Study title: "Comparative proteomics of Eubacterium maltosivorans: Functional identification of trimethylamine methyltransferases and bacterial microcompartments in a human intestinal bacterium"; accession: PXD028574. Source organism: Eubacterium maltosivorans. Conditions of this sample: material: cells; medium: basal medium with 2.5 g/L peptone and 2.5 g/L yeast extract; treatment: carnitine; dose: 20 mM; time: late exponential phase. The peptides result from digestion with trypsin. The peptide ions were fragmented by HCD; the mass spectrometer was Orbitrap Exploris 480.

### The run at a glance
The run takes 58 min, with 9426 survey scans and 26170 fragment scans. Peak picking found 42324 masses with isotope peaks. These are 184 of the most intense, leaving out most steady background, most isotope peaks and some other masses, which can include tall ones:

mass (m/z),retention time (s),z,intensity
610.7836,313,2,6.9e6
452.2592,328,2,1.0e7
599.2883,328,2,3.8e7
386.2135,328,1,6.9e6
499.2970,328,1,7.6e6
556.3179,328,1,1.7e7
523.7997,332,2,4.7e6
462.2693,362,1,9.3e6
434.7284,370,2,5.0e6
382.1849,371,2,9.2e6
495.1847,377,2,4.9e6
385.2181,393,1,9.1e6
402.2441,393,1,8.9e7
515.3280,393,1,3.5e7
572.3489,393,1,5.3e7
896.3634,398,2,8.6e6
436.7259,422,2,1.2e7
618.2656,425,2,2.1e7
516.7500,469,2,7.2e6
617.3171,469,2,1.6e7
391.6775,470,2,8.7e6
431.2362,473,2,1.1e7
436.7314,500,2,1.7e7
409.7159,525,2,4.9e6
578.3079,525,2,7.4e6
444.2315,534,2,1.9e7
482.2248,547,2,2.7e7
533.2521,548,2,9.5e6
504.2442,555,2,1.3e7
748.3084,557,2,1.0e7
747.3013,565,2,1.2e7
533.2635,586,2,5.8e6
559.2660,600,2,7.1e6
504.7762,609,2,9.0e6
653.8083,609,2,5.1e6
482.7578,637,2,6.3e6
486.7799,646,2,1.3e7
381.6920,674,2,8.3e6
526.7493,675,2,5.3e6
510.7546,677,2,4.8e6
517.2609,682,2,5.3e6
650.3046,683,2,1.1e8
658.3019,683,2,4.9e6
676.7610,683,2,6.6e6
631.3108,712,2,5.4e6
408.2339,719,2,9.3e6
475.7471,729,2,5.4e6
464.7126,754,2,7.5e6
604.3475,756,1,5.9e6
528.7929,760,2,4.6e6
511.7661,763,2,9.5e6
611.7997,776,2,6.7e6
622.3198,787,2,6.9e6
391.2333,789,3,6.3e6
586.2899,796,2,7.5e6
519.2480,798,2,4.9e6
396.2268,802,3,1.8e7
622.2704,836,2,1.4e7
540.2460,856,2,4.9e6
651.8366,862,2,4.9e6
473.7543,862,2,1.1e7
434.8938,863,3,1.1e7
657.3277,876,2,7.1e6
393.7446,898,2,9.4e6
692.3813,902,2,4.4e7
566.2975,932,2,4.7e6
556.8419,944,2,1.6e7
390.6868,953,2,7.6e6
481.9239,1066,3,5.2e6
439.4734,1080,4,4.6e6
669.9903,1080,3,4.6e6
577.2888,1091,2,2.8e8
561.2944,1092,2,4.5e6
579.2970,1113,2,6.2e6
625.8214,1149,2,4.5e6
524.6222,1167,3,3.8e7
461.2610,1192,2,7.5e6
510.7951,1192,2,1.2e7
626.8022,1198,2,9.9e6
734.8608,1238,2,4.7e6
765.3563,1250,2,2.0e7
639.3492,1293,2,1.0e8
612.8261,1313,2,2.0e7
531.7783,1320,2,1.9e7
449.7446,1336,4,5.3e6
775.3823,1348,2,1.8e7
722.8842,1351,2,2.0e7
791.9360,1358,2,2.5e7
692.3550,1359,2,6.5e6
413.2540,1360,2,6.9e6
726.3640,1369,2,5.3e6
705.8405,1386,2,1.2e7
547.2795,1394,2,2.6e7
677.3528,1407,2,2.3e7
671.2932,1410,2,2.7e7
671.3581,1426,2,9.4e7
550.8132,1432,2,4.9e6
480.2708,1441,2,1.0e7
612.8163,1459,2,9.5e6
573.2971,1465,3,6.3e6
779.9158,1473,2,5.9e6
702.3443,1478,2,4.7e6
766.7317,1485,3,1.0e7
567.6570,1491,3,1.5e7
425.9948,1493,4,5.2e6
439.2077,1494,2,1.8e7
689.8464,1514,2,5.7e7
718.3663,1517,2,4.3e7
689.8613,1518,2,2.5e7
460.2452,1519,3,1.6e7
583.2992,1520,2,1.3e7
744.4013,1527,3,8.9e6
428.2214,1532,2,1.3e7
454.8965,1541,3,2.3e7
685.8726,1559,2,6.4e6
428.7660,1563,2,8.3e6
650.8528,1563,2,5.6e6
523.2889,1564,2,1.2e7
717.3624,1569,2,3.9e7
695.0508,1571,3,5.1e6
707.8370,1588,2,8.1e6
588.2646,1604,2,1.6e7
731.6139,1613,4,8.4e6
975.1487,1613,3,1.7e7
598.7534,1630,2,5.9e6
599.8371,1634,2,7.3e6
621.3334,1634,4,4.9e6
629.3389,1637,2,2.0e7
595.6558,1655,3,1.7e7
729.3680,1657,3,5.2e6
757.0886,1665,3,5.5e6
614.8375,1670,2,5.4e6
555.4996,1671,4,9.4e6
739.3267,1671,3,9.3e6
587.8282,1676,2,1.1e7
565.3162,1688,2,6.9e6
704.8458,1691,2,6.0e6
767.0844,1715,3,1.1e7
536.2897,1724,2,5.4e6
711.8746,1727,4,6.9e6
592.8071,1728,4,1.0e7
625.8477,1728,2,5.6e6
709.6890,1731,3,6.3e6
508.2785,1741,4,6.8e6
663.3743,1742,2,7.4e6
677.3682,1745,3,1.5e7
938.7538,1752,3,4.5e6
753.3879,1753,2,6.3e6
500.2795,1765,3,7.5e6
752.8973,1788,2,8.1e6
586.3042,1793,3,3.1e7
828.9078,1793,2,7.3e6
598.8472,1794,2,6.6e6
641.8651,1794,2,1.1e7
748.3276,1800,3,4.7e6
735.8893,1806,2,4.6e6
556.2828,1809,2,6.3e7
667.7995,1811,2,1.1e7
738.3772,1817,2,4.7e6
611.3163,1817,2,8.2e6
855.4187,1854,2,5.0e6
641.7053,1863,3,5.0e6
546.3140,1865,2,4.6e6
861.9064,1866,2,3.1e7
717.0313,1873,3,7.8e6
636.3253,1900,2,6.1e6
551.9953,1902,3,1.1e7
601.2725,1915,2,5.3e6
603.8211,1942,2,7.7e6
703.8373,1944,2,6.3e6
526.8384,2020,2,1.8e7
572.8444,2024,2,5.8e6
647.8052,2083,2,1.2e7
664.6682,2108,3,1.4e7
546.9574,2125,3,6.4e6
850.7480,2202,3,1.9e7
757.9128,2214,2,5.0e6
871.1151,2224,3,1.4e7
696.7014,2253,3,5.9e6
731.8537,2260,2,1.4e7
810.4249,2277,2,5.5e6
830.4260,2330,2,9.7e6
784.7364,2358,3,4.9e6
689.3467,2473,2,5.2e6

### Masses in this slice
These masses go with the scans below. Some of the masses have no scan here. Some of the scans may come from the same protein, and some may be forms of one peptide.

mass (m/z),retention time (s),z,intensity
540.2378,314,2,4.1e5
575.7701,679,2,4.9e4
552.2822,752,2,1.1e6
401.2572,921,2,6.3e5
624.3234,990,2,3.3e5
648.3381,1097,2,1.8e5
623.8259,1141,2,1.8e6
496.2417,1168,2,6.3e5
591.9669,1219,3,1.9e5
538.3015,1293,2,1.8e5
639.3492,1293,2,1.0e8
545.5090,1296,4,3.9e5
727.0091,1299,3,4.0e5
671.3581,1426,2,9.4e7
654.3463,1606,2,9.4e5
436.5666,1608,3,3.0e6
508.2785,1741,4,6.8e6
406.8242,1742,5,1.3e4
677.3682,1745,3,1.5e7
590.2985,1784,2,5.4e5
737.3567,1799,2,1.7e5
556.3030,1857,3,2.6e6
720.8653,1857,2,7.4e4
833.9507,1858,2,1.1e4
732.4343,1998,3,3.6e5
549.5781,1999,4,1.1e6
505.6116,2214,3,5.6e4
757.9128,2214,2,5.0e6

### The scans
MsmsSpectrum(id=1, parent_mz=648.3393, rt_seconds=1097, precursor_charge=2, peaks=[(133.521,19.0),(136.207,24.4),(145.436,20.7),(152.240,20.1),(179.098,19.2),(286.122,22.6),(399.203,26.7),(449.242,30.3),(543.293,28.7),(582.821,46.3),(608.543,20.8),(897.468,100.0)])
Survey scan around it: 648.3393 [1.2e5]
Peptide candidates:
1. MPGLPKEPAAER (90%)
Source protein: Formate--tetrahydrofolate ligase (fhs, A0A4P9C900)
Interpreted peaks: 286.122 b3 | 399.203 b4 | 449.242 y8++ | 543.293 y5 | 582.821 y11++ | 897.468 y8

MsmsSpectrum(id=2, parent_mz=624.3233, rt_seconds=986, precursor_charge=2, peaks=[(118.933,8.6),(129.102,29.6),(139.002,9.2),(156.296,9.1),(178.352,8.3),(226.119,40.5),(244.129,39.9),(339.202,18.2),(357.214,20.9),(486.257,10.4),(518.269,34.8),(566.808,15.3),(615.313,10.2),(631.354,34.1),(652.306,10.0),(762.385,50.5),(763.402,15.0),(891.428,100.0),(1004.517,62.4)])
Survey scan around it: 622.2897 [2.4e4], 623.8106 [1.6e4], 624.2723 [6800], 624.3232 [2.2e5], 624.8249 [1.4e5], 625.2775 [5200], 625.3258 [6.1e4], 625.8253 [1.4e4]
Peptide candidates:
1. DKIEMIGNATR (99%)
Source protein: Phosphate butyryltransferase (CPZ25_017115, A0A4P9CBH7)
Interpreted peaks: 226.119 b2-H2O | 244.129 b2 | 339.202 b3-H2O | 357.214 b3 | 486.257 b4 | 518.269 y5 | 566.808 y10++ | 615.313 precursor-H2O++ | 631.354 y6 | 762.385 y7 | 891.428 y8 | 1004.517 y9

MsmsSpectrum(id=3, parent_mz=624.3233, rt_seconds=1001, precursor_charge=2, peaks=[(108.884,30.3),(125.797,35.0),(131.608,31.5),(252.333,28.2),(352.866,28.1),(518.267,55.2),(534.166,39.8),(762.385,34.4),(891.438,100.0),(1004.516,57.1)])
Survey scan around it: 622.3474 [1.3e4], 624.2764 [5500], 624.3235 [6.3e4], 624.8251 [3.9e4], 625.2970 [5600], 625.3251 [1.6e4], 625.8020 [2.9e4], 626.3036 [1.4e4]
The same precursor as scan 2 and at about the same time. Shared peaks include that scan's y5, y7, y8 and y9.
Peptide candidates:
1. DKIEMIGNATR (90%)
Source protein: Phosphate butyryltransferase (CPZ25_017115, A0A4P9CBH7)
Interpreted peaks: 518.267 y5 | 762.385 y7 | 891.438 y8 | 1004.516 y9

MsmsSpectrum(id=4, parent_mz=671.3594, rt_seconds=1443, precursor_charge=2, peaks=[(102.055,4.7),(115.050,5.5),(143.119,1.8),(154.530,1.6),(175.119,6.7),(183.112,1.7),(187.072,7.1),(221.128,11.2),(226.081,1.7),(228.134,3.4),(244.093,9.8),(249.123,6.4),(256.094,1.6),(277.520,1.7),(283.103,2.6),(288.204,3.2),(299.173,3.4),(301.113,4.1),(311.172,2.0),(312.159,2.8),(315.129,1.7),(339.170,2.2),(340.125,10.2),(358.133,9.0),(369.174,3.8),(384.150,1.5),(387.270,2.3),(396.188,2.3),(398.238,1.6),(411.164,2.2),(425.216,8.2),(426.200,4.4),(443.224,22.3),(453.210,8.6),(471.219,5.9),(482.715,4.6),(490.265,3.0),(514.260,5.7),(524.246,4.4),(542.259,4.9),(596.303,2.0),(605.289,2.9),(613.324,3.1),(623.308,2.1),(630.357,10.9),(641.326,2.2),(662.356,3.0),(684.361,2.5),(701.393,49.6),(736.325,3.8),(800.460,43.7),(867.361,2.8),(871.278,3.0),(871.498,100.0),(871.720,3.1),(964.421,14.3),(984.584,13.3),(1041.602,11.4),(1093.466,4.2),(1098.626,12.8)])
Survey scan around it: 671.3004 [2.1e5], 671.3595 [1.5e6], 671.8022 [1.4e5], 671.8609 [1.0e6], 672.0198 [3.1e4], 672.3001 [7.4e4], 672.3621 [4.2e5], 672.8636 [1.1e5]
Peptide candidates:
1. GGEGGIAVANEVIR (99%)
Source protein: Formate--tetrahydrofolate ligase (fhs, A0A4P9C900)
Interpreted peaks: 102.055 immonium E | 115.050 b2 | 175.119 y1 | 187.072 internal-GE | 226.081 b3-H2O | 228.134 internal-GGI | 244.093 b3 | 283.103 b4-H2O | 288.204 y2 | 299.173 internal-GGIA | 301.113 b4 | 315.129 internal-ANE | 340.125 b5-H2O | 358.133 b5 | 387.270 y3 | 443.224 a6 | 453.210 b6-H2O | 471.219 b6 | 514.260 a7 | 524.246 b7-H2O | 542.259 b7 | 613.324 y5-NH3 | 623.308 b8-H2O | 630.357 y5 | 641.326 b8 | 662.356 precursor-H2O++ | 684.361 y6-NH3 | 701.393 y6 | 800.460 y7 | 871.498 y8 | 984.584 y9 | 1041.602 y10 | 1098.626 y11
Looks chimeric with: TFEPMMDSEVR (2+), giving 249.123 b2 | 490.265 y4 | 605.289 y5 | 736.325 y6 | 964.421 y8 | 1093.466 y9

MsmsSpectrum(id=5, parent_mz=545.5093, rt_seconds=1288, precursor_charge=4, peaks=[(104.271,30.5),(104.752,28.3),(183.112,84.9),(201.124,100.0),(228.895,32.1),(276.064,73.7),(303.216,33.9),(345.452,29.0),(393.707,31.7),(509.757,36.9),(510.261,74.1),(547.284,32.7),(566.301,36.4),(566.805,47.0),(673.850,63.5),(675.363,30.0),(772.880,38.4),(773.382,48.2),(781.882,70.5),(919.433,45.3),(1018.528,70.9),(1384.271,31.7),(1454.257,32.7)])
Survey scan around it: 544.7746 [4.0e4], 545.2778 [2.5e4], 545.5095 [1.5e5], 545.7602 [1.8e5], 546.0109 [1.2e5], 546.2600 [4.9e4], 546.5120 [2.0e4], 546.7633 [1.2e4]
Peptide candidates:
1. EVGCDLSENTIVDEKDEKR (90%)
Source protein: Phosphate butyryltransferase (CPZ25_017115, A0A4P9CBH7)
Interpreted peaks: 201.124 a2 | 276.064 internal-GCD | 303.216 y2 | 393.707 y6-H2O++ | 509.757 y8++ | 547.284 y4 | 566.301 y9++ | 566.805 y9++ isotope | 673.850 y11++ | 772.880 y13-H2O++ | 773.382 y13-NH3++ | 781.882 y13++ | 919.433 y7 | 1018.528 y8

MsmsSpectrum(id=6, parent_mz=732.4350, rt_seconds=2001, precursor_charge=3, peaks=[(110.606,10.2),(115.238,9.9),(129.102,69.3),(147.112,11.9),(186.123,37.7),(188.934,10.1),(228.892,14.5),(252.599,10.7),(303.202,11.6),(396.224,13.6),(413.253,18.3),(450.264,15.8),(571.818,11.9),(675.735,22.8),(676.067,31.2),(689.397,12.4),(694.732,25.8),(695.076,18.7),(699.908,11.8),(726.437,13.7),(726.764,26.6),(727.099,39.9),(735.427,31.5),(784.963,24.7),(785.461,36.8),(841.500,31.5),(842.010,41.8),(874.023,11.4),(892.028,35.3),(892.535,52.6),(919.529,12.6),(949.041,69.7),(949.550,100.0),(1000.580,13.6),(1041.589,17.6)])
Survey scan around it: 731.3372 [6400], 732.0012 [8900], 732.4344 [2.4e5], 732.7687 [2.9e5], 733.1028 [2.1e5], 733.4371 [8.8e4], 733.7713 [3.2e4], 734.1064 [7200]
Peptide candidates:
1. LGKNTLVALREPSLGPVFGVK (99%)
Source protein: Formate--tetrahydrofolate ligase (fhs, A0A4P9C900)
Interpreted peaks: 129.102 y1-H2O | 147.112 y1 | 303.202 y3 | 396.224 b4-NH3 | 413.253 b4 | 450.264 y4 | 675.735 y19+++ | 676.067 y19+++ isotope | 699.908 y13++ | 726.437 b7 | 726.764 precursor-NH3+++ | 727.099 precursor-NH3+++ isotope | 735.427 y14++ | 784.963 y15++ | 785.461 y15++ isotope | 841.500 y16++ | 892.028 y17++ | 892.535 y17++ isotope | 949.041 y18++ | 949.550 y18++ isotope | 1000.580 y10 | 1041.589 y20++

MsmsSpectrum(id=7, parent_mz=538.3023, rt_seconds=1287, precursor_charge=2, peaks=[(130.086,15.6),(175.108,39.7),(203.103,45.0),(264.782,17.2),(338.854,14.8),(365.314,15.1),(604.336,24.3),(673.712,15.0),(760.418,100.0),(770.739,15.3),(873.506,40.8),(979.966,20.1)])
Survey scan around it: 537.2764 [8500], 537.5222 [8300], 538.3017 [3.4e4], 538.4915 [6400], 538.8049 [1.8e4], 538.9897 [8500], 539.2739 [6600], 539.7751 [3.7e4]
Peptide candidates:
1. TTIGVADALSK (85%)
Source protein: Formate--tetrahydrofolate ligase (fhs, A0A4P9C900)
Interpreted peaks: 130.086 y1-NH3 | 175.108 a2 | 203.103 b2 | 604.336 y6 | 760.418 y8 | 873.506 y9

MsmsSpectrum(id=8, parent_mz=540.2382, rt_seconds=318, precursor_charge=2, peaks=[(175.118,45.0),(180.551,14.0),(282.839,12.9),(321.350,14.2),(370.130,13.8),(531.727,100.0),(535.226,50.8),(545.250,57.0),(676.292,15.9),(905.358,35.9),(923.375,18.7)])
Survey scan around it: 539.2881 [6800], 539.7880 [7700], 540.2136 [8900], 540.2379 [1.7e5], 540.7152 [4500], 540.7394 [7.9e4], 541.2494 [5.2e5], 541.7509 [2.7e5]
Peptide candidates:
1. RC[Propionamide]VDMNDR (70%)
Source protein: Formate--tetrahydrofolate ligase (fhs, A0A4P9C900), if the peptide is right
Interpreted peaks: 175.118 y1 | 531.727 precursor-NH3++ | 535.226 y4 | 545.250 b4 | 676.292 b5 | 905.358 b7 | 923.375 y7

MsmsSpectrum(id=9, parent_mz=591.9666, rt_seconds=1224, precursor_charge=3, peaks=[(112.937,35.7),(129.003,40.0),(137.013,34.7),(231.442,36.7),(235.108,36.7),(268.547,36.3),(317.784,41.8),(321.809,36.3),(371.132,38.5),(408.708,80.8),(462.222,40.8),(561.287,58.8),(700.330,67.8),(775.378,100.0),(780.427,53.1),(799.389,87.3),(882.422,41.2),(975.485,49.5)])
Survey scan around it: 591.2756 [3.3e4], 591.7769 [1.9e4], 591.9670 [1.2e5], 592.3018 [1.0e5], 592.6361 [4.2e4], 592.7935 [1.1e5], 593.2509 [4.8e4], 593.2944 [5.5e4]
Peptide candidates:
1. LREEDGVTVDVVGEEK (90%)
Source protein: Type 1 glutamine amidotransferase (CPZ25_011030, A0A4P9C8I1)
Interpreted peaks: 462.222 y4 | 561.287 y5 | 700.330 b6 | 775.378 y7 | 799.389 b7 | 882.422 b8-H2O | 975.485 y9

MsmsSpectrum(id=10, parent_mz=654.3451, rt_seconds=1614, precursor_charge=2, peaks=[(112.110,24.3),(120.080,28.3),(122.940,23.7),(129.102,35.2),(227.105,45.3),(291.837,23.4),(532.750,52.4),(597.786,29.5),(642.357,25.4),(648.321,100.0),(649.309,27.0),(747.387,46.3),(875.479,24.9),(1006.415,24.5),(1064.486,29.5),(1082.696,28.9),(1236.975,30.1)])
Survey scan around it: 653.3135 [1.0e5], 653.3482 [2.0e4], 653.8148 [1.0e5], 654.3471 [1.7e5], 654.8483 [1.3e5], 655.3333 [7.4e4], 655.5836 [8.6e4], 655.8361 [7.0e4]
Peptide candidates:
1. LGFDKVPVCMAK (90%)
Source protein: Formate--tetrahydrofolate ligase (fhs, A0A4P9C900)
Interpreted peaks: 120.080 immonium F | 129.102 y1-H2O | 642.357 b6-H2O | 648.321 y6 | 747.387 y7 | 875.479 y8

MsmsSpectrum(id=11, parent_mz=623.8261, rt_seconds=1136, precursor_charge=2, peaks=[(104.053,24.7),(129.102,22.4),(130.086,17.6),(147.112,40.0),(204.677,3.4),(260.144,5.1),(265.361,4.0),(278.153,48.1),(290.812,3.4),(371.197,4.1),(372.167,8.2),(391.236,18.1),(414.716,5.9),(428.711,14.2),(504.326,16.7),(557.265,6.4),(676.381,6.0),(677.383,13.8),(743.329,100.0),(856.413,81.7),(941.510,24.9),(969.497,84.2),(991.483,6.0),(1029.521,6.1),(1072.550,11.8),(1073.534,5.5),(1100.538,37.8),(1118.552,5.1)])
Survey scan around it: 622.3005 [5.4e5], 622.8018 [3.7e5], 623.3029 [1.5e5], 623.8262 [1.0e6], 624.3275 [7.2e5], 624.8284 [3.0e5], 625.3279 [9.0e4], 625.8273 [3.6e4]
Peptide candidates:
1. VRDGEADILMK (99%)
Source protein: Phosphate butyryltransferase (CPZ25_017115, A0A4P9CBH7)
Interpreted peaks: 104.053 immonium M | 129.102 y1-H2O | 130.086 y1-NH3 | 147.112 y1 | 260.144 y2-H2O | 278.153 y2 | 372.167 b7++ | 391.236 y3 | 428.711 b8++ | 504.326 y4 | 557.265 b5 | 743.329 b7 | 856.413 b8 | 969.497 b9 | 991.483 y9 | 1072.550 a10 | 1100.538 b10

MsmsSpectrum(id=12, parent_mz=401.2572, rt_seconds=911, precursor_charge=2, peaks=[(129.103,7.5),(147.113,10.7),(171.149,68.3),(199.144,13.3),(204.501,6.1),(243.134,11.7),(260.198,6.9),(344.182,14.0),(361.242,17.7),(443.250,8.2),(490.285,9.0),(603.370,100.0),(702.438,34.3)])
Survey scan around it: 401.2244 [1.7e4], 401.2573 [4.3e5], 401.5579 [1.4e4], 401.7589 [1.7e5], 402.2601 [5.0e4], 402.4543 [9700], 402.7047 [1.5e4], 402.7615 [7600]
Peptide candidates:
1. VVLETIK (99%)
Source protein: Phosphate butyryltransferase (CPZ25_017115, A0A4P9CBH7)
Interpreted peaks: 129.103 y1-H2O | 147.113 y1 | 171.149 a2 | 199.144 b2 | 243.134 internal-LE | 260.198 y2 | 344.182 internal-LET | 361.242 y3 | 443.250 internal-VLET | 490.285 y4 | 603.370 y5 | 702.438 y6

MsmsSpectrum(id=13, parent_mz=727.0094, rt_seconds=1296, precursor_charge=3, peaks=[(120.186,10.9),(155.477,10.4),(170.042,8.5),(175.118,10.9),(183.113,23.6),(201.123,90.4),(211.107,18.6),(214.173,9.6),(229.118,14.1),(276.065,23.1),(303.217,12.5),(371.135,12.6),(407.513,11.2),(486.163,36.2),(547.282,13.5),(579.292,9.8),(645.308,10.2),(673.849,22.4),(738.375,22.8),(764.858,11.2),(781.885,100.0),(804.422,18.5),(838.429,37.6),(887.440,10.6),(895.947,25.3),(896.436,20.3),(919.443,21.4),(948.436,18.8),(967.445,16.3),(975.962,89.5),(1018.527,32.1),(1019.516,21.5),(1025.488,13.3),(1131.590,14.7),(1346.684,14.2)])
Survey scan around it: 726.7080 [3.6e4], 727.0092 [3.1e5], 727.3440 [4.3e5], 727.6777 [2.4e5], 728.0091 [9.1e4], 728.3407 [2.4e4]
The same neutral mass as scan 5, at another charge and at about the same time. Recurring here: that scan's y2, y4, y7, y8, y11++ and y13++.
Peptide candidates:
1. EVGCDLSENTIVDEKDEKR (99%)
Source protein: Phosphate butyryltransferase (CPZ25_017115, A0A4P9CBH7)
Interpreted peaks: 175.118 y1 | 201.123 a2 | 211.107 b2-H2O | 229.118 b2 | 276.065 internal-GCD | 303.217 y2 | 371.135 b4-H2O | 486.163 b5-H2O | 547.282 y4 | 673.849 y11++ | 738.375 y12++ | 781.885 y13++ | 804.422 y6 | 838.429 y14++ | 887.440 y15-NH3++ | 895.947 y15++ | 919.443 y7 | 967.445 y17-NH3++ | 975.962 y17++ | 1018.527 y8 | 1025.488 y18++ | 1131.590 y9 | 1346.684 y11

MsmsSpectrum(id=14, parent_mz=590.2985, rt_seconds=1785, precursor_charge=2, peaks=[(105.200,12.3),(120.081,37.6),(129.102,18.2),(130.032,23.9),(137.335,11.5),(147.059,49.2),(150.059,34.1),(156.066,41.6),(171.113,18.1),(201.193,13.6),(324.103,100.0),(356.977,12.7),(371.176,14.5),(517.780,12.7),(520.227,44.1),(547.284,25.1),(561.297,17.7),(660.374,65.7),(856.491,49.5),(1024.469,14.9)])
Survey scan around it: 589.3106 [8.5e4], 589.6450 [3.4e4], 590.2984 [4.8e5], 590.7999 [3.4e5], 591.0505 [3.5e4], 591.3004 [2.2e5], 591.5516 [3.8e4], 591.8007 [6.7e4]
Peptide candidates:
1. LGFDKVPVCMA (75%)
Source protein: Formate--tetrahydrofolate ligase (fhs, A0A4P9C900), if the peptide is right
Interpreted peaks: 120.081 immonium F | 171.113 b2 | 324.103 y3 | 520.227 y5 | 561.297 b5 | 660.374 b6 | 856.491 b8

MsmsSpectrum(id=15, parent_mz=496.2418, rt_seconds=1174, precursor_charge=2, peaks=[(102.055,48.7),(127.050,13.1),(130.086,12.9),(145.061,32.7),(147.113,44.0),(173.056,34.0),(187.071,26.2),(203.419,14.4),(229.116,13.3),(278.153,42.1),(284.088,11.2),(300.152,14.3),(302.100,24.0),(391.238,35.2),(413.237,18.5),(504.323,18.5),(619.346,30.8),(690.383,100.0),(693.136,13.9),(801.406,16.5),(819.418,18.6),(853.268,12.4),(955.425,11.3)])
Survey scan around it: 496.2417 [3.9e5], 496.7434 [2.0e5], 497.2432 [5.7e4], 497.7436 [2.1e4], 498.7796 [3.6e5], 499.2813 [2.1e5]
Relative to scan 11, the neutral mass is about 255.17 Da lighter. The peaks in common include that scan's y1, y2, y3 and y4. Moved by the same mass: scan 11's b5 to 302.100 (b3 here).
Peptide candidates:
1. DGEADILMK (99%)
Source protein: Phosphate butyryltransferase (CPZ25_017115, A0A4P9CBH7)
Interpreted peaks: 102.055 immonium E | 130.086 y1-NH3 | 145.061 a2 | 147.113 y1 | 173.056 b2 | 187.071 internal-GE | 229.116 internal-DI | 278.153 y2 | 284.088 b3-H2O | 302.100 b3 | 391.238 y3 | 413.237 internal-ADIL | 504.323 y4 | 619.346 y5 | 690.383 y6 | 801.406 y7-H2O | 819.418 y7

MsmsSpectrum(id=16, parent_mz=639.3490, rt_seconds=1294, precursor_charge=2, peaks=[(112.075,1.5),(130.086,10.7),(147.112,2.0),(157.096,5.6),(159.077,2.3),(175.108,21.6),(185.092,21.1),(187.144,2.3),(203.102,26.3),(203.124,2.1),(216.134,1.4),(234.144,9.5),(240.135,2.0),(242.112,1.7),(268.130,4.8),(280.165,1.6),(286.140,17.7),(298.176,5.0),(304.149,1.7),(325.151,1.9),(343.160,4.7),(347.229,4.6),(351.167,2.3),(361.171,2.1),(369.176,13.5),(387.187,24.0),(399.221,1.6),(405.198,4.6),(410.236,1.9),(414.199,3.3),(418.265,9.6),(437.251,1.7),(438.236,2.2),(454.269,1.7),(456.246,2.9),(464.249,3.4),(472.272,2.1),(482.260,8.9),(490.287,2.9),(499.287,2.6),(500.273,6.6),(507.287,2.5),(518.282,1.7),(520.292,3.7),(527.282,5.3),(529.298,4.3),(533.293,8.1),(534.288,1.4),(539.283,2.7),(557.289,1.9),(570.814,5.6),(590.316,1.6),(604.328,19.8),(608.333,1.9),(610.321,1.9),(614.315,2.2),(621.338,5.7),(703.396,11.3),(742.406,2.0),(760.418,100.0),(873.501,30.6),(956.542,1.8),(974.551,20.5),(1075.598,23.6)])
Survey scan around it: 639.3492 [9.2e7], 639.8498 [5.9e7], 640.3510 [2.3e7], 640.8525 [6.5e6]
Relative to scan 7, this peptide measures about 202.09 Da heavier. The two peak together, so the shorter may have broken off the longer in the ion source. Shared peaks include that scan's b2, y6, y8 and y9.
Peptide candidates:
1. TTTTIGVADALSK (99%)
Source protein: Formate--tetrahydrofolate ligase (fhs, A0A4P9C900)
Interpreted peaks: 130.086 y1-NH3 | 147.112 y1 | 157.096 internal-GV | 175.108 a2 | 185.092 b2-H2O | 203.102 b2 | 216.134 y2-H2O | 234.144 y2 | 286.140 b3-H2O | 304.149 b3 | 343.160 internal-GVAD | 347.229 y3 | 387.187 b4-H2O | 405.198 b4 | 418.265 y4 | 437.251 y9++ | 490.287 a5 | 500.273 b5-H2O | 518.282 b5 | 529.298 y11-H2O++ | 533.293 y5 | 557.289 b6-H2O | 604.328 y6 | 703.396 y7 | 742.406 y8-H2O | 760.418 y8 | 873.501 y9 | 956.542 y10-H2O | 974.551 y10 | 1075.598 y11

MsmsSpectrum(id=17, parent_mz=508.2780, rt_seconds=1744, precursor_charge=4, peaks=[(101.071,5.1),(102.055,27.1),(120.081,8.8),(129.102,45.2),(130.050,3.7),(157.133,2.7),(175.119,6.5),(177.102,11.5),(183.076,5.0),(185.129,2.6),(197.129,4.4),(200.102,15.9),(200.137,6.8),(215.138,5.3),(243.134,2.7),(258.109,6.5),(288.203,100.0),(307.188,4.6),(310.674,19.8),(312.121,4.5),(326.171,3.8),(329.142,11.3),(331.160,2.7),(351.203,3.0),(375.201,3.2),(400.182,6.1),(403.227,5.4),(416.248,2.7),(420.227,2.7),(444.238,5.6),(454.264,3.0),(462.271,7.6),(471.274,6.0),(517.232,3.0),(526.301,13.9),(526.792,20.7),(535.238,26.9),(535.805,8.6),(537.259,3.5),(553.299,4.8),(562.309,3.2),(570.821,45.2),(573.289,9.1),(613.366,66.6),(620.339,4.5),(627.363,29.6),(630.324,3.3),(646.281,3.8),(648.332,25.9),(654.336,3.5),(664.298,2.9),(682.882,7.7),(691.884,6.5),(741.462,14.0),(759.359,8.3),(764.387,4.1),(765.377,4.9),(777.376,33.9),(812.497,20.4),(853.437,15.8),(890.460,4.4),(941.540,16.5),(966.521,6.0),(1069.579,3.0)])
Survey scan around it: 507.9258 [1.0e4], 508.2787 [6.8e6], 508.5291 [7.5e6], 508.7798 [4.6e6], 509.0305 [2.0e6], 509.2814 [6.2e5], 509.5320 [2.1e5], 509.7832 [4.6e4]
Peptide candidates:
1. GFKSDIEIAQEAKPLDIR (99%)
Source protein: Formate--tetrahydrofolate ligase (fhs, A0A4P9C900)
Interpreted peaks: 101.071 immonium Q | 102.055 immonium E | 120.081 immonium F | 157.133 internal-IA-CO | 175.119 y1 | 177.102 a2 | 185.129 internal-IA | 200.102 internal-AQ | 200.137 internal-AK | 215.138 internal-IE-CO | 243.134 internal-IE | 258.109 internal-QE | 288.203 y2 | 307.188 y5++ | 326.171 internal-PLD | 331.160 internal-KSD | 400.182 internal-AQEA | 403.227 y3 | 420.227 b4 | 454.264 internal-KPLD | 462.271 y8-H2O++ | 471.274 y8++ | 526.301 y9-H2O++ | 526.792 y9-NH3++ | 562.309 y10-NH3++ | 570.821 y10++ | 613.366 y5 | 620.339 a6 | 627.363 y11++ | 630.324 b6-H2O | 648.332 b6 | 682.882 y12-H2O++ | 691.884 y12++ | 741.462 y6 | 759.359 b7-H2O | 777.376 b7 | 812.497 y7 | 890.460 b8 | 941.540 y8

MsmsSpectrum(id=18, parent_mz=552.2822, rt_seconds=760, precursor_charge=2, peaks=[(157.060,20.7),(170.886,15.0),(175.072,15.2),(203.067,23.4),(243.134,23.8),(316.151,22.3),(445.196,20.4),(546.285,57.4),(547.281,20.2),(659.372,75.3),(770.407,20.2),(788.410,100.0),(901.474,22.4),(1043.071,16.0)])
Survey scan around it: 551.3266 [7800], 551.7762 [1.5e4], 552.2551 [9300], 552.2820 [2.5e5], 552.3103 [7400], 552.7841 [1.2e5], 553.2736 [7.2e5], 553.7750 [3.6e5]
Peptide candidates:
1. SDIEIAQEAK (90%)
Source protein: Formate--tetrahydrofolate ligase (fhs, A0A4P9C900)
Interpreted peaks: 175.072 a2 | 203.067 b2 | 243.134 internal-IE | 316.151 b3 | 445.196 b4 | 546.285 y5 | 659.372 y6 | 770.407 y7-H2O | 788.410 y7

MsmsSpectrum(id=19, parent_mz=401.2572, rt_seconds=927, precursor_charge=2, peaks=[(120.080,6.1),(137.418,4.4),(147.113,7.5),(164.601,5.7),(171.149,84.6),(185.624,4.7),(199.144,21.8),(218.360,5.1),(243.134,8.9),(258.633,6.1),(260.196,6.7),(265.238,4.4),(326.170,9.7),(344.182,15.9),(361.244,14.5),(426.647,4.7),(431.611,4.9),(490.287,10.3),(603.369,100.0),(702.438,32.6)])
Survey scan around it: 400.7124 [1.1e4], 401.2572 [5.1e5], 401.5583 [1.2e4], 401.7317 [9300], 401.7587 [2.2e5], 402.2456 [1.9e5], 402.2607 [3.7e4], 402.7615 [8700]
The same precursor as scan 12 and at about the same time. Recurring here: scan 12's b2, y1, y2, y3, y4, y5 and y6.
Peptide candidates:
1. VVLETIK (99%)
Source protein: Phosphate butyryltransferase (CPZ25_017115, A0A4P9CBH7)
Interpreted peaks: 147.113 y1 | 171.149 a2 | 199.144 b2 | 243.134 internal-LE | 260.196 y2 | 326.170 internal-LET-H2O | 344.182 internal-LET | 361.244 y3 | 490.287 y4 | 603.369 y5 | 702.438 y6

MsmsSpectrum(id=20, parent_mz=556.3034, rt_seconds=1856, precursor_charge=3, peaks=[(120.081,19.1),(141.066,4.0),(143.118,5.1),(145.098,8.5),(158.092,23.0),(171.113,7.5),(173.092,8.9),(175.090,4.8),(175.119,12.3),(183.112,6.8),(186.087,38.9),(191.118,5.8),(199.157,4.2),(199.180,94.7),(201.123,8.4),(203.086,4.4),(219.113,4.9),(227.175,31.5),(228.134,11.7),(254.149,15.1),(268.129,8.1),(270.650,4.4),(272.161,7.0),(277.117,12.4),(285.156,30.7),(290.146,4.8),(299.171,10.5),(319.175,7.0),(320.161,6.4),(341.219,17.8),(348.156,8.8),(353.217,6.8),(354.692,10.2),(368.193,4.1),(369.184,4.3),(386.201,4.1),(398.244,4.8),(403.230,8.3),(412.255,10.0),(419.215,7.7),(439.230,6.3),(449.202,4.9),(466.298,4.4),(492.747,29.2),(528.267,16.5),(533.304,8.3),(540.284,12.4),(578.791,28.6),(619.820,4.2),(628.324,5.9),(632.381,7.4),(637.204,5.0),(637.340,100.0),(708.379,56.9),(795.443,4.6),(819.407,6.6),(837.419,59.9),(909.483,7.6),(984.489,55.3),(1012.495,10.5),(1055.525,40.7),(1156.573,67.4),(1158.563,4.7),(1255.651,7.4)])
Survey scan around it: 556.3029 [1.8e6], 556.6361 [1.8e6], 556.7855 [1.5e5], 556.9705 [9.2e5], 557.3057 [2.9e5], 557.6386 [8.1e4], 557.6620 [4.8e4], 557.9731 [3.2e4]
Peptide candidates:
1. LLNAVTAFEAPHLDR (99%)
Source protein: Phosphate butyryltransferase (CPZ25_017115, A0A4P9CBH7)
Interpreted peaks: 120.081 immonium F | 143.118 internal-AV-CO | 145.098 internal-TA-CO | 158.092 y1-NH3 | 171.113 internal-AV | 173.092 internal-TA | 175.119 y1 | 183.112 internal-VT-H2O | 186.087 internal-NA | 191.118 internal-AF-CO | 199.180 a2 | 201.123 internal-VT | 219.113 internal-AF | 227.175 b2 | 228.134 internal-LN | 254.149 internal-AVT-H2O | 270.650 y4++ | 272.161 internal-AVT | 277.117 internal-FE | 285.156 internal-NAV | 290.146 y2 | 299.171 internal-LNA | 319.175 y5++ | 320.161 internal-TAF | 341.219 b3 | 348.156 internal-AFE | 354.692 y6++ | 386.201 y3-NH3 | 403.230 y3 | 412.255 b4 | 419.215 y7++ | 449.202 internal-TAFE | 492.747 y8++ | 528.267 y9++ | 540.284 y4 | 578.791 y10++ | 628.324 y11++ | 637.340 y5 | 708.379 y6 | 819.407 y7-H2O | 837.419 y7 | 984.489 y8 | 1055.525 y9 | 1156.573 y10 | 1255.651 y11
Looks chimeric with: VCNYVSWIK (2+), giving 203.086 b2 | 533.304 y4 | 795.443 y6 | 909.483 y7 | 1012.495 y8

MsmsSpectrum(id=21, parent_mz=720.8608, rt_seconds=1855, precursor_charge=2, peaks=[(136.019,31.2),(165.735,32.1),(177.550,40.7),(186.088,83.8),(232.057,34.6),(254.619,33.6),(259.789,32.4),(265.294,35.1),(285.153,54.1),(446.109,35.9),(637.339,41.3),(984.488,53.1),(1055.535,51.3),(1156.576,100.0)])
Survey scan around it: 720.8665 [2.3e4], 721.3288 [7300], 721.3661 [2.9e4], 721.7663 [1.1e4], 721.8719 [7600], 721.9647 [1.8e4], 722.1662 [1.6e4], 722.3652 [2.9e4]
Compared with scan 20, the neutral mass is about 226.18 Da lighter. The two peak together, so the shorter may have broken off the longer in the ion source. The peaks in common include that scan's y5, y8, y9 and y10.
Peptide candidates:
1. NAVTAFEAPHLDR (90%)
Source protein: Phosphate butyryltransferase (CPZ25_017115, A0A4P9CBH7)
Interpreted peaks: 186.088 b2 | 285.153 b3 | 637.339 y5 | 984.488 y8 | 1055.535 y9 | 1156.576 y10

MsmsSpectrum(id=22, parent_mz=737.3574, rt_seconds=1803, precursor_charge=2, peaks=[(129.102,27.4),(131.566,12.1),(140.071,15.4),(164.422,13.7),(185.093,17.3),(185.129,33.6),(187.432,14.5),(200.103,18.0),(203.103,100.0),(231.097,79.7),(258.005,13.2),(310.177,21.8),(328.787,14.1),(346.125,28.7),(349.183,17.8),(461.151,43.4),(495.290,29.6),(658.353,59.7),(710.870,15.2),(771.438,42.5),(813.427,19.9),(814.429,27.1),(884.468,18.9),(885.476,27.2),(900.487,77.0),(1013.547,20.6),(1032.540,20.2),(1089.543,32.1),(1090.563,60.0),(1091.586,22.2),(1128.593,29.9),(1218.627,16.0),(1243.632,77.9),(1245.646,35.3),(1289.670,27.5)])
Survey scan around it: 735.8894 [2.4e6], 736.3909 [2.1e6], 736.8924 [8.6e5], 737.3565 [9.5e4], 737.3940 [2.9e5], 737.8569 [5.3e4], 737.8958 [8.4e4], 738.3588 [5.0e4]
Peptide candidates:
1. TEDDLELYGKYK (99%)
Source protein: Formate--tetrahydrofolate ligase (fhs, A0A4P9C900)
Interpreted peaks: 129.102 y1-H2O | 203.103 a2 | 231.097 b2 | 310.177 y2 | 346.125 b3 | 461.151 b4 | 495.290 y4 | 658.353 y5 | 771.438 y6 | 900.487 y7 | 1013.547 y8 | 1128.593 y9 | 1243.632 y10

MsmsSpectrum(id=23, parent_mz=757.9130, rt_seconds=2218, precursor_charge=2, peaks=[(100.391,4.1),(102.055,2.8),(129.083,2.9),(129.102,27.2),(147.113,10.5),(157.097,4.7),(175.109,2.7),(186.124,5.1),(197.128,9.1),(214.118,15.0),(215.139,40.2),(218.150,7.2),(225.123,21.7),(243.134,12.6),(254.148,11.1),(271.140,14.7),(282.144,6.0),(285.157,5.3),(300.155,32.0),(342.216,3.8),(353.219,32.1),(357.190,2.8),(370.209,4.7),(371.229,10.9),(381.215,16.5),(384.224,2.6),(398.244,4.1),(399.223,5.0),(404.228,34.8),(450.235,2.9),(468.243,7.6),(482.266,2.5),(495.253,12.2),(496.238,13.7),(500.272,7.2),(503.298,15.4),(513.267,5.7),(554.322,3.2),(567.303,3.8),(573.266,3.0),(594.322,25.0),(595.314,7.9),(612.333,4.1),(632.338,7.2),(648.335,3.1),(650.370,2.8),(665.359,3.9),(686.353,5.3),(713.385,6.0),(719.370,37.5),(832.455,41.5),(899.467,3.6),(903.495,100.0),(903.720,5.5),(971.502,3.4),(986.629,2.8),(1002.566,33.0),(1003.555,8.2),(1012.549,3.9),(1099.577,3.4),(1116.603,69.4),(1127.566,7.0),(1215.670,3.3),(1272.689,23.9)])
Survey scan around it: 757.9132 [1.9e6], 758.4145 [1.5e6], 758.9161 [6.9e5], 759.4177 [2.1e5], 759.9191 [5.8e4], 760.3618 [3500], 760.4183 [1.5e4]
Peptide candidates:
1. ELGVNVALSEVWAK (99%)
Source protein: Formate--tetrahydrofolate ligase (fhs, A0A4P9C900)
Interpreted peaks: 102.055 a1 | 129.102 y1-H2O | 147.113 y1 | 157.097 internal-GV | 186.124 internal-VN-CO | 214.118 internal-VN | 215.139 a2 | 218.150 y2 | 225.123 b2-H2O | 243.134 b2 | 271.140 internal-GVN | 282.144 b3-H2O | 285.157 internal-NVA | 300.155 b3 | 357.190 internal-VWA | 370.209 internal-GVNV | 371.229 a4 | 381.215 b4-H2O | 384.224 internal-LGVN | 399.223 b4 | 404.228 y3 | 495.253 b5-H2O | 496.238 b5-NH3 | 503.298 y4 | 513.267 b5 | 594.322 b6-H2O | 595.314 b6-NH3 | 612.333 b6 | 632.338 y5 | 665.359 b7-H2O | 719.370 y6 | 832.455 y7 | 903.495 y8 | 1002.566 y9 | 1099.577 y10-NH3 | 1116.603 y10 | 1215.670 y11 | 1272.689 y12

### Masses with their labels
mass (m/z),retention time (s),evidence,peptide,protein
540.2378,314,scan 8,RC[Propionamide]VDMNDR (uncertain),"fhs, if the peptide is right"
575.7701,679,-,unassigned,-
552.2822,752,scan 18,SDIEIAQEAK,fhs
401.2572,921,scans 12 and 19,VVLETIK,Phosphate butyryltransferase (A0A4P9CBH7)
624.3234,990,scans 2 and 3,DKIEMIGNATR,Phosphate butyryltransferase (A0A4P9CBH7)
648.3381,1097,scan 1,MPGLPKEPAAER,fhs
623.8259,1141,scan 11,VRDGEADILMK,Phosphate butyryltransferase (A0A4P9CBH7)
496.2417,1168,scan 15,DGEADILMK,Phosphate butyryltransferase (A0A4P9CBH7)
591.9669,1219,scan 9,LREEDGVTVDVVGEEK,Type 1 glutamine amidotransferase (A0A4P9C8I1)
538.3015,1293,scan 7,TTIGVADALSK,fhs
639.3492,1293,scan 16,TTTTIGVADALSK,fhs
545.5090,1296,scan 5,EVGCDLSENTIVDEKDEKR,Phosphate butyryltransferase (A0A4P9CBH7)
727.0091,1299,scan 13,EVGCDLSENTIVDEKDEKR,Phosphate butyryltransferase (A0A4P9CBH7)
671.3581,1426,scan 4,GGEGGIAVANEVIR,fhs
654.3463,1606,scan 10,LGFDKVPVCMAK,fhs
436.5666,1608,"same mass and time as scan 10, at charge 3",LGFDKVPVCMAK,fhs
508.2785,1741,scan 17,GFKSDIEIAQEAKPLDIR,fhs
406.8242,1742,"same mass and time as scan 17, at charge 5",GFKSDIEIAQEAKPLDIR,fhs
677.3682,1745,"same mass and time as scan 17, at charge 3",GFKSDIEIAQEAKPLDIR,fhs
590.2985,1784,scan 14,LGFDKVPVCMA (uncertain),"fhs, if the peptide is right"
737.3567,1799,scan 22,TEDDLELYGKYK,fhs
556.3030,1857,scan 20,LLNAVTAFEAPHLDR,Phosphate butyryltransferase (A0A4P9CBH7)
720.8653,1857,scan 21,NAVTAFEAPHLDR,Phosphate butyryltransferase (A0A4P9CBH7)
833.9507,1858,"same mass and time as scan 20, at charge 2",LLNAVTAFEAPHLDR,Phosphate butyryltransferase (A0A4P9CBH7)
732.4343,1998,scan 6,LGKNTLVALREPSLGPVFGVK,fhs
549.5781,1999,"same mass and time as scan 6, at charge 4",LGKNTLVALREPSLGPVFGVK,fhs
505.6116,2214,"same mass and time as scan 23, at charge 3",ELGVNVALSEVWAK,fhs
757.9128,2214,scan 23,ELGVNVALSEVWAK,fhs

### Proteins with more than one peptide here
- Scans 1, 4, 6, 7, 10, 16, 17, 18, 22 and 23: 10 peptides of Formate--tetrahydrofolate ligase (fhs, A0A4P9C900). These scans cover residues 2-19, 28-39, 73-106, 401-428, 480-491 and 535-546 of its 559 residues. Scans 8 and 14 may belong here too.
- Scans 2, 3, 5, 11, 12, 13, 15, 19, 20 and 21: 7 peptides of Phosphate butyryltransferase (CPZ25_017115, A0A4P9CBH7). These scans cover residues 31-37, 62-80, 89-99, 123-137 and 154-164 of its 304 residues.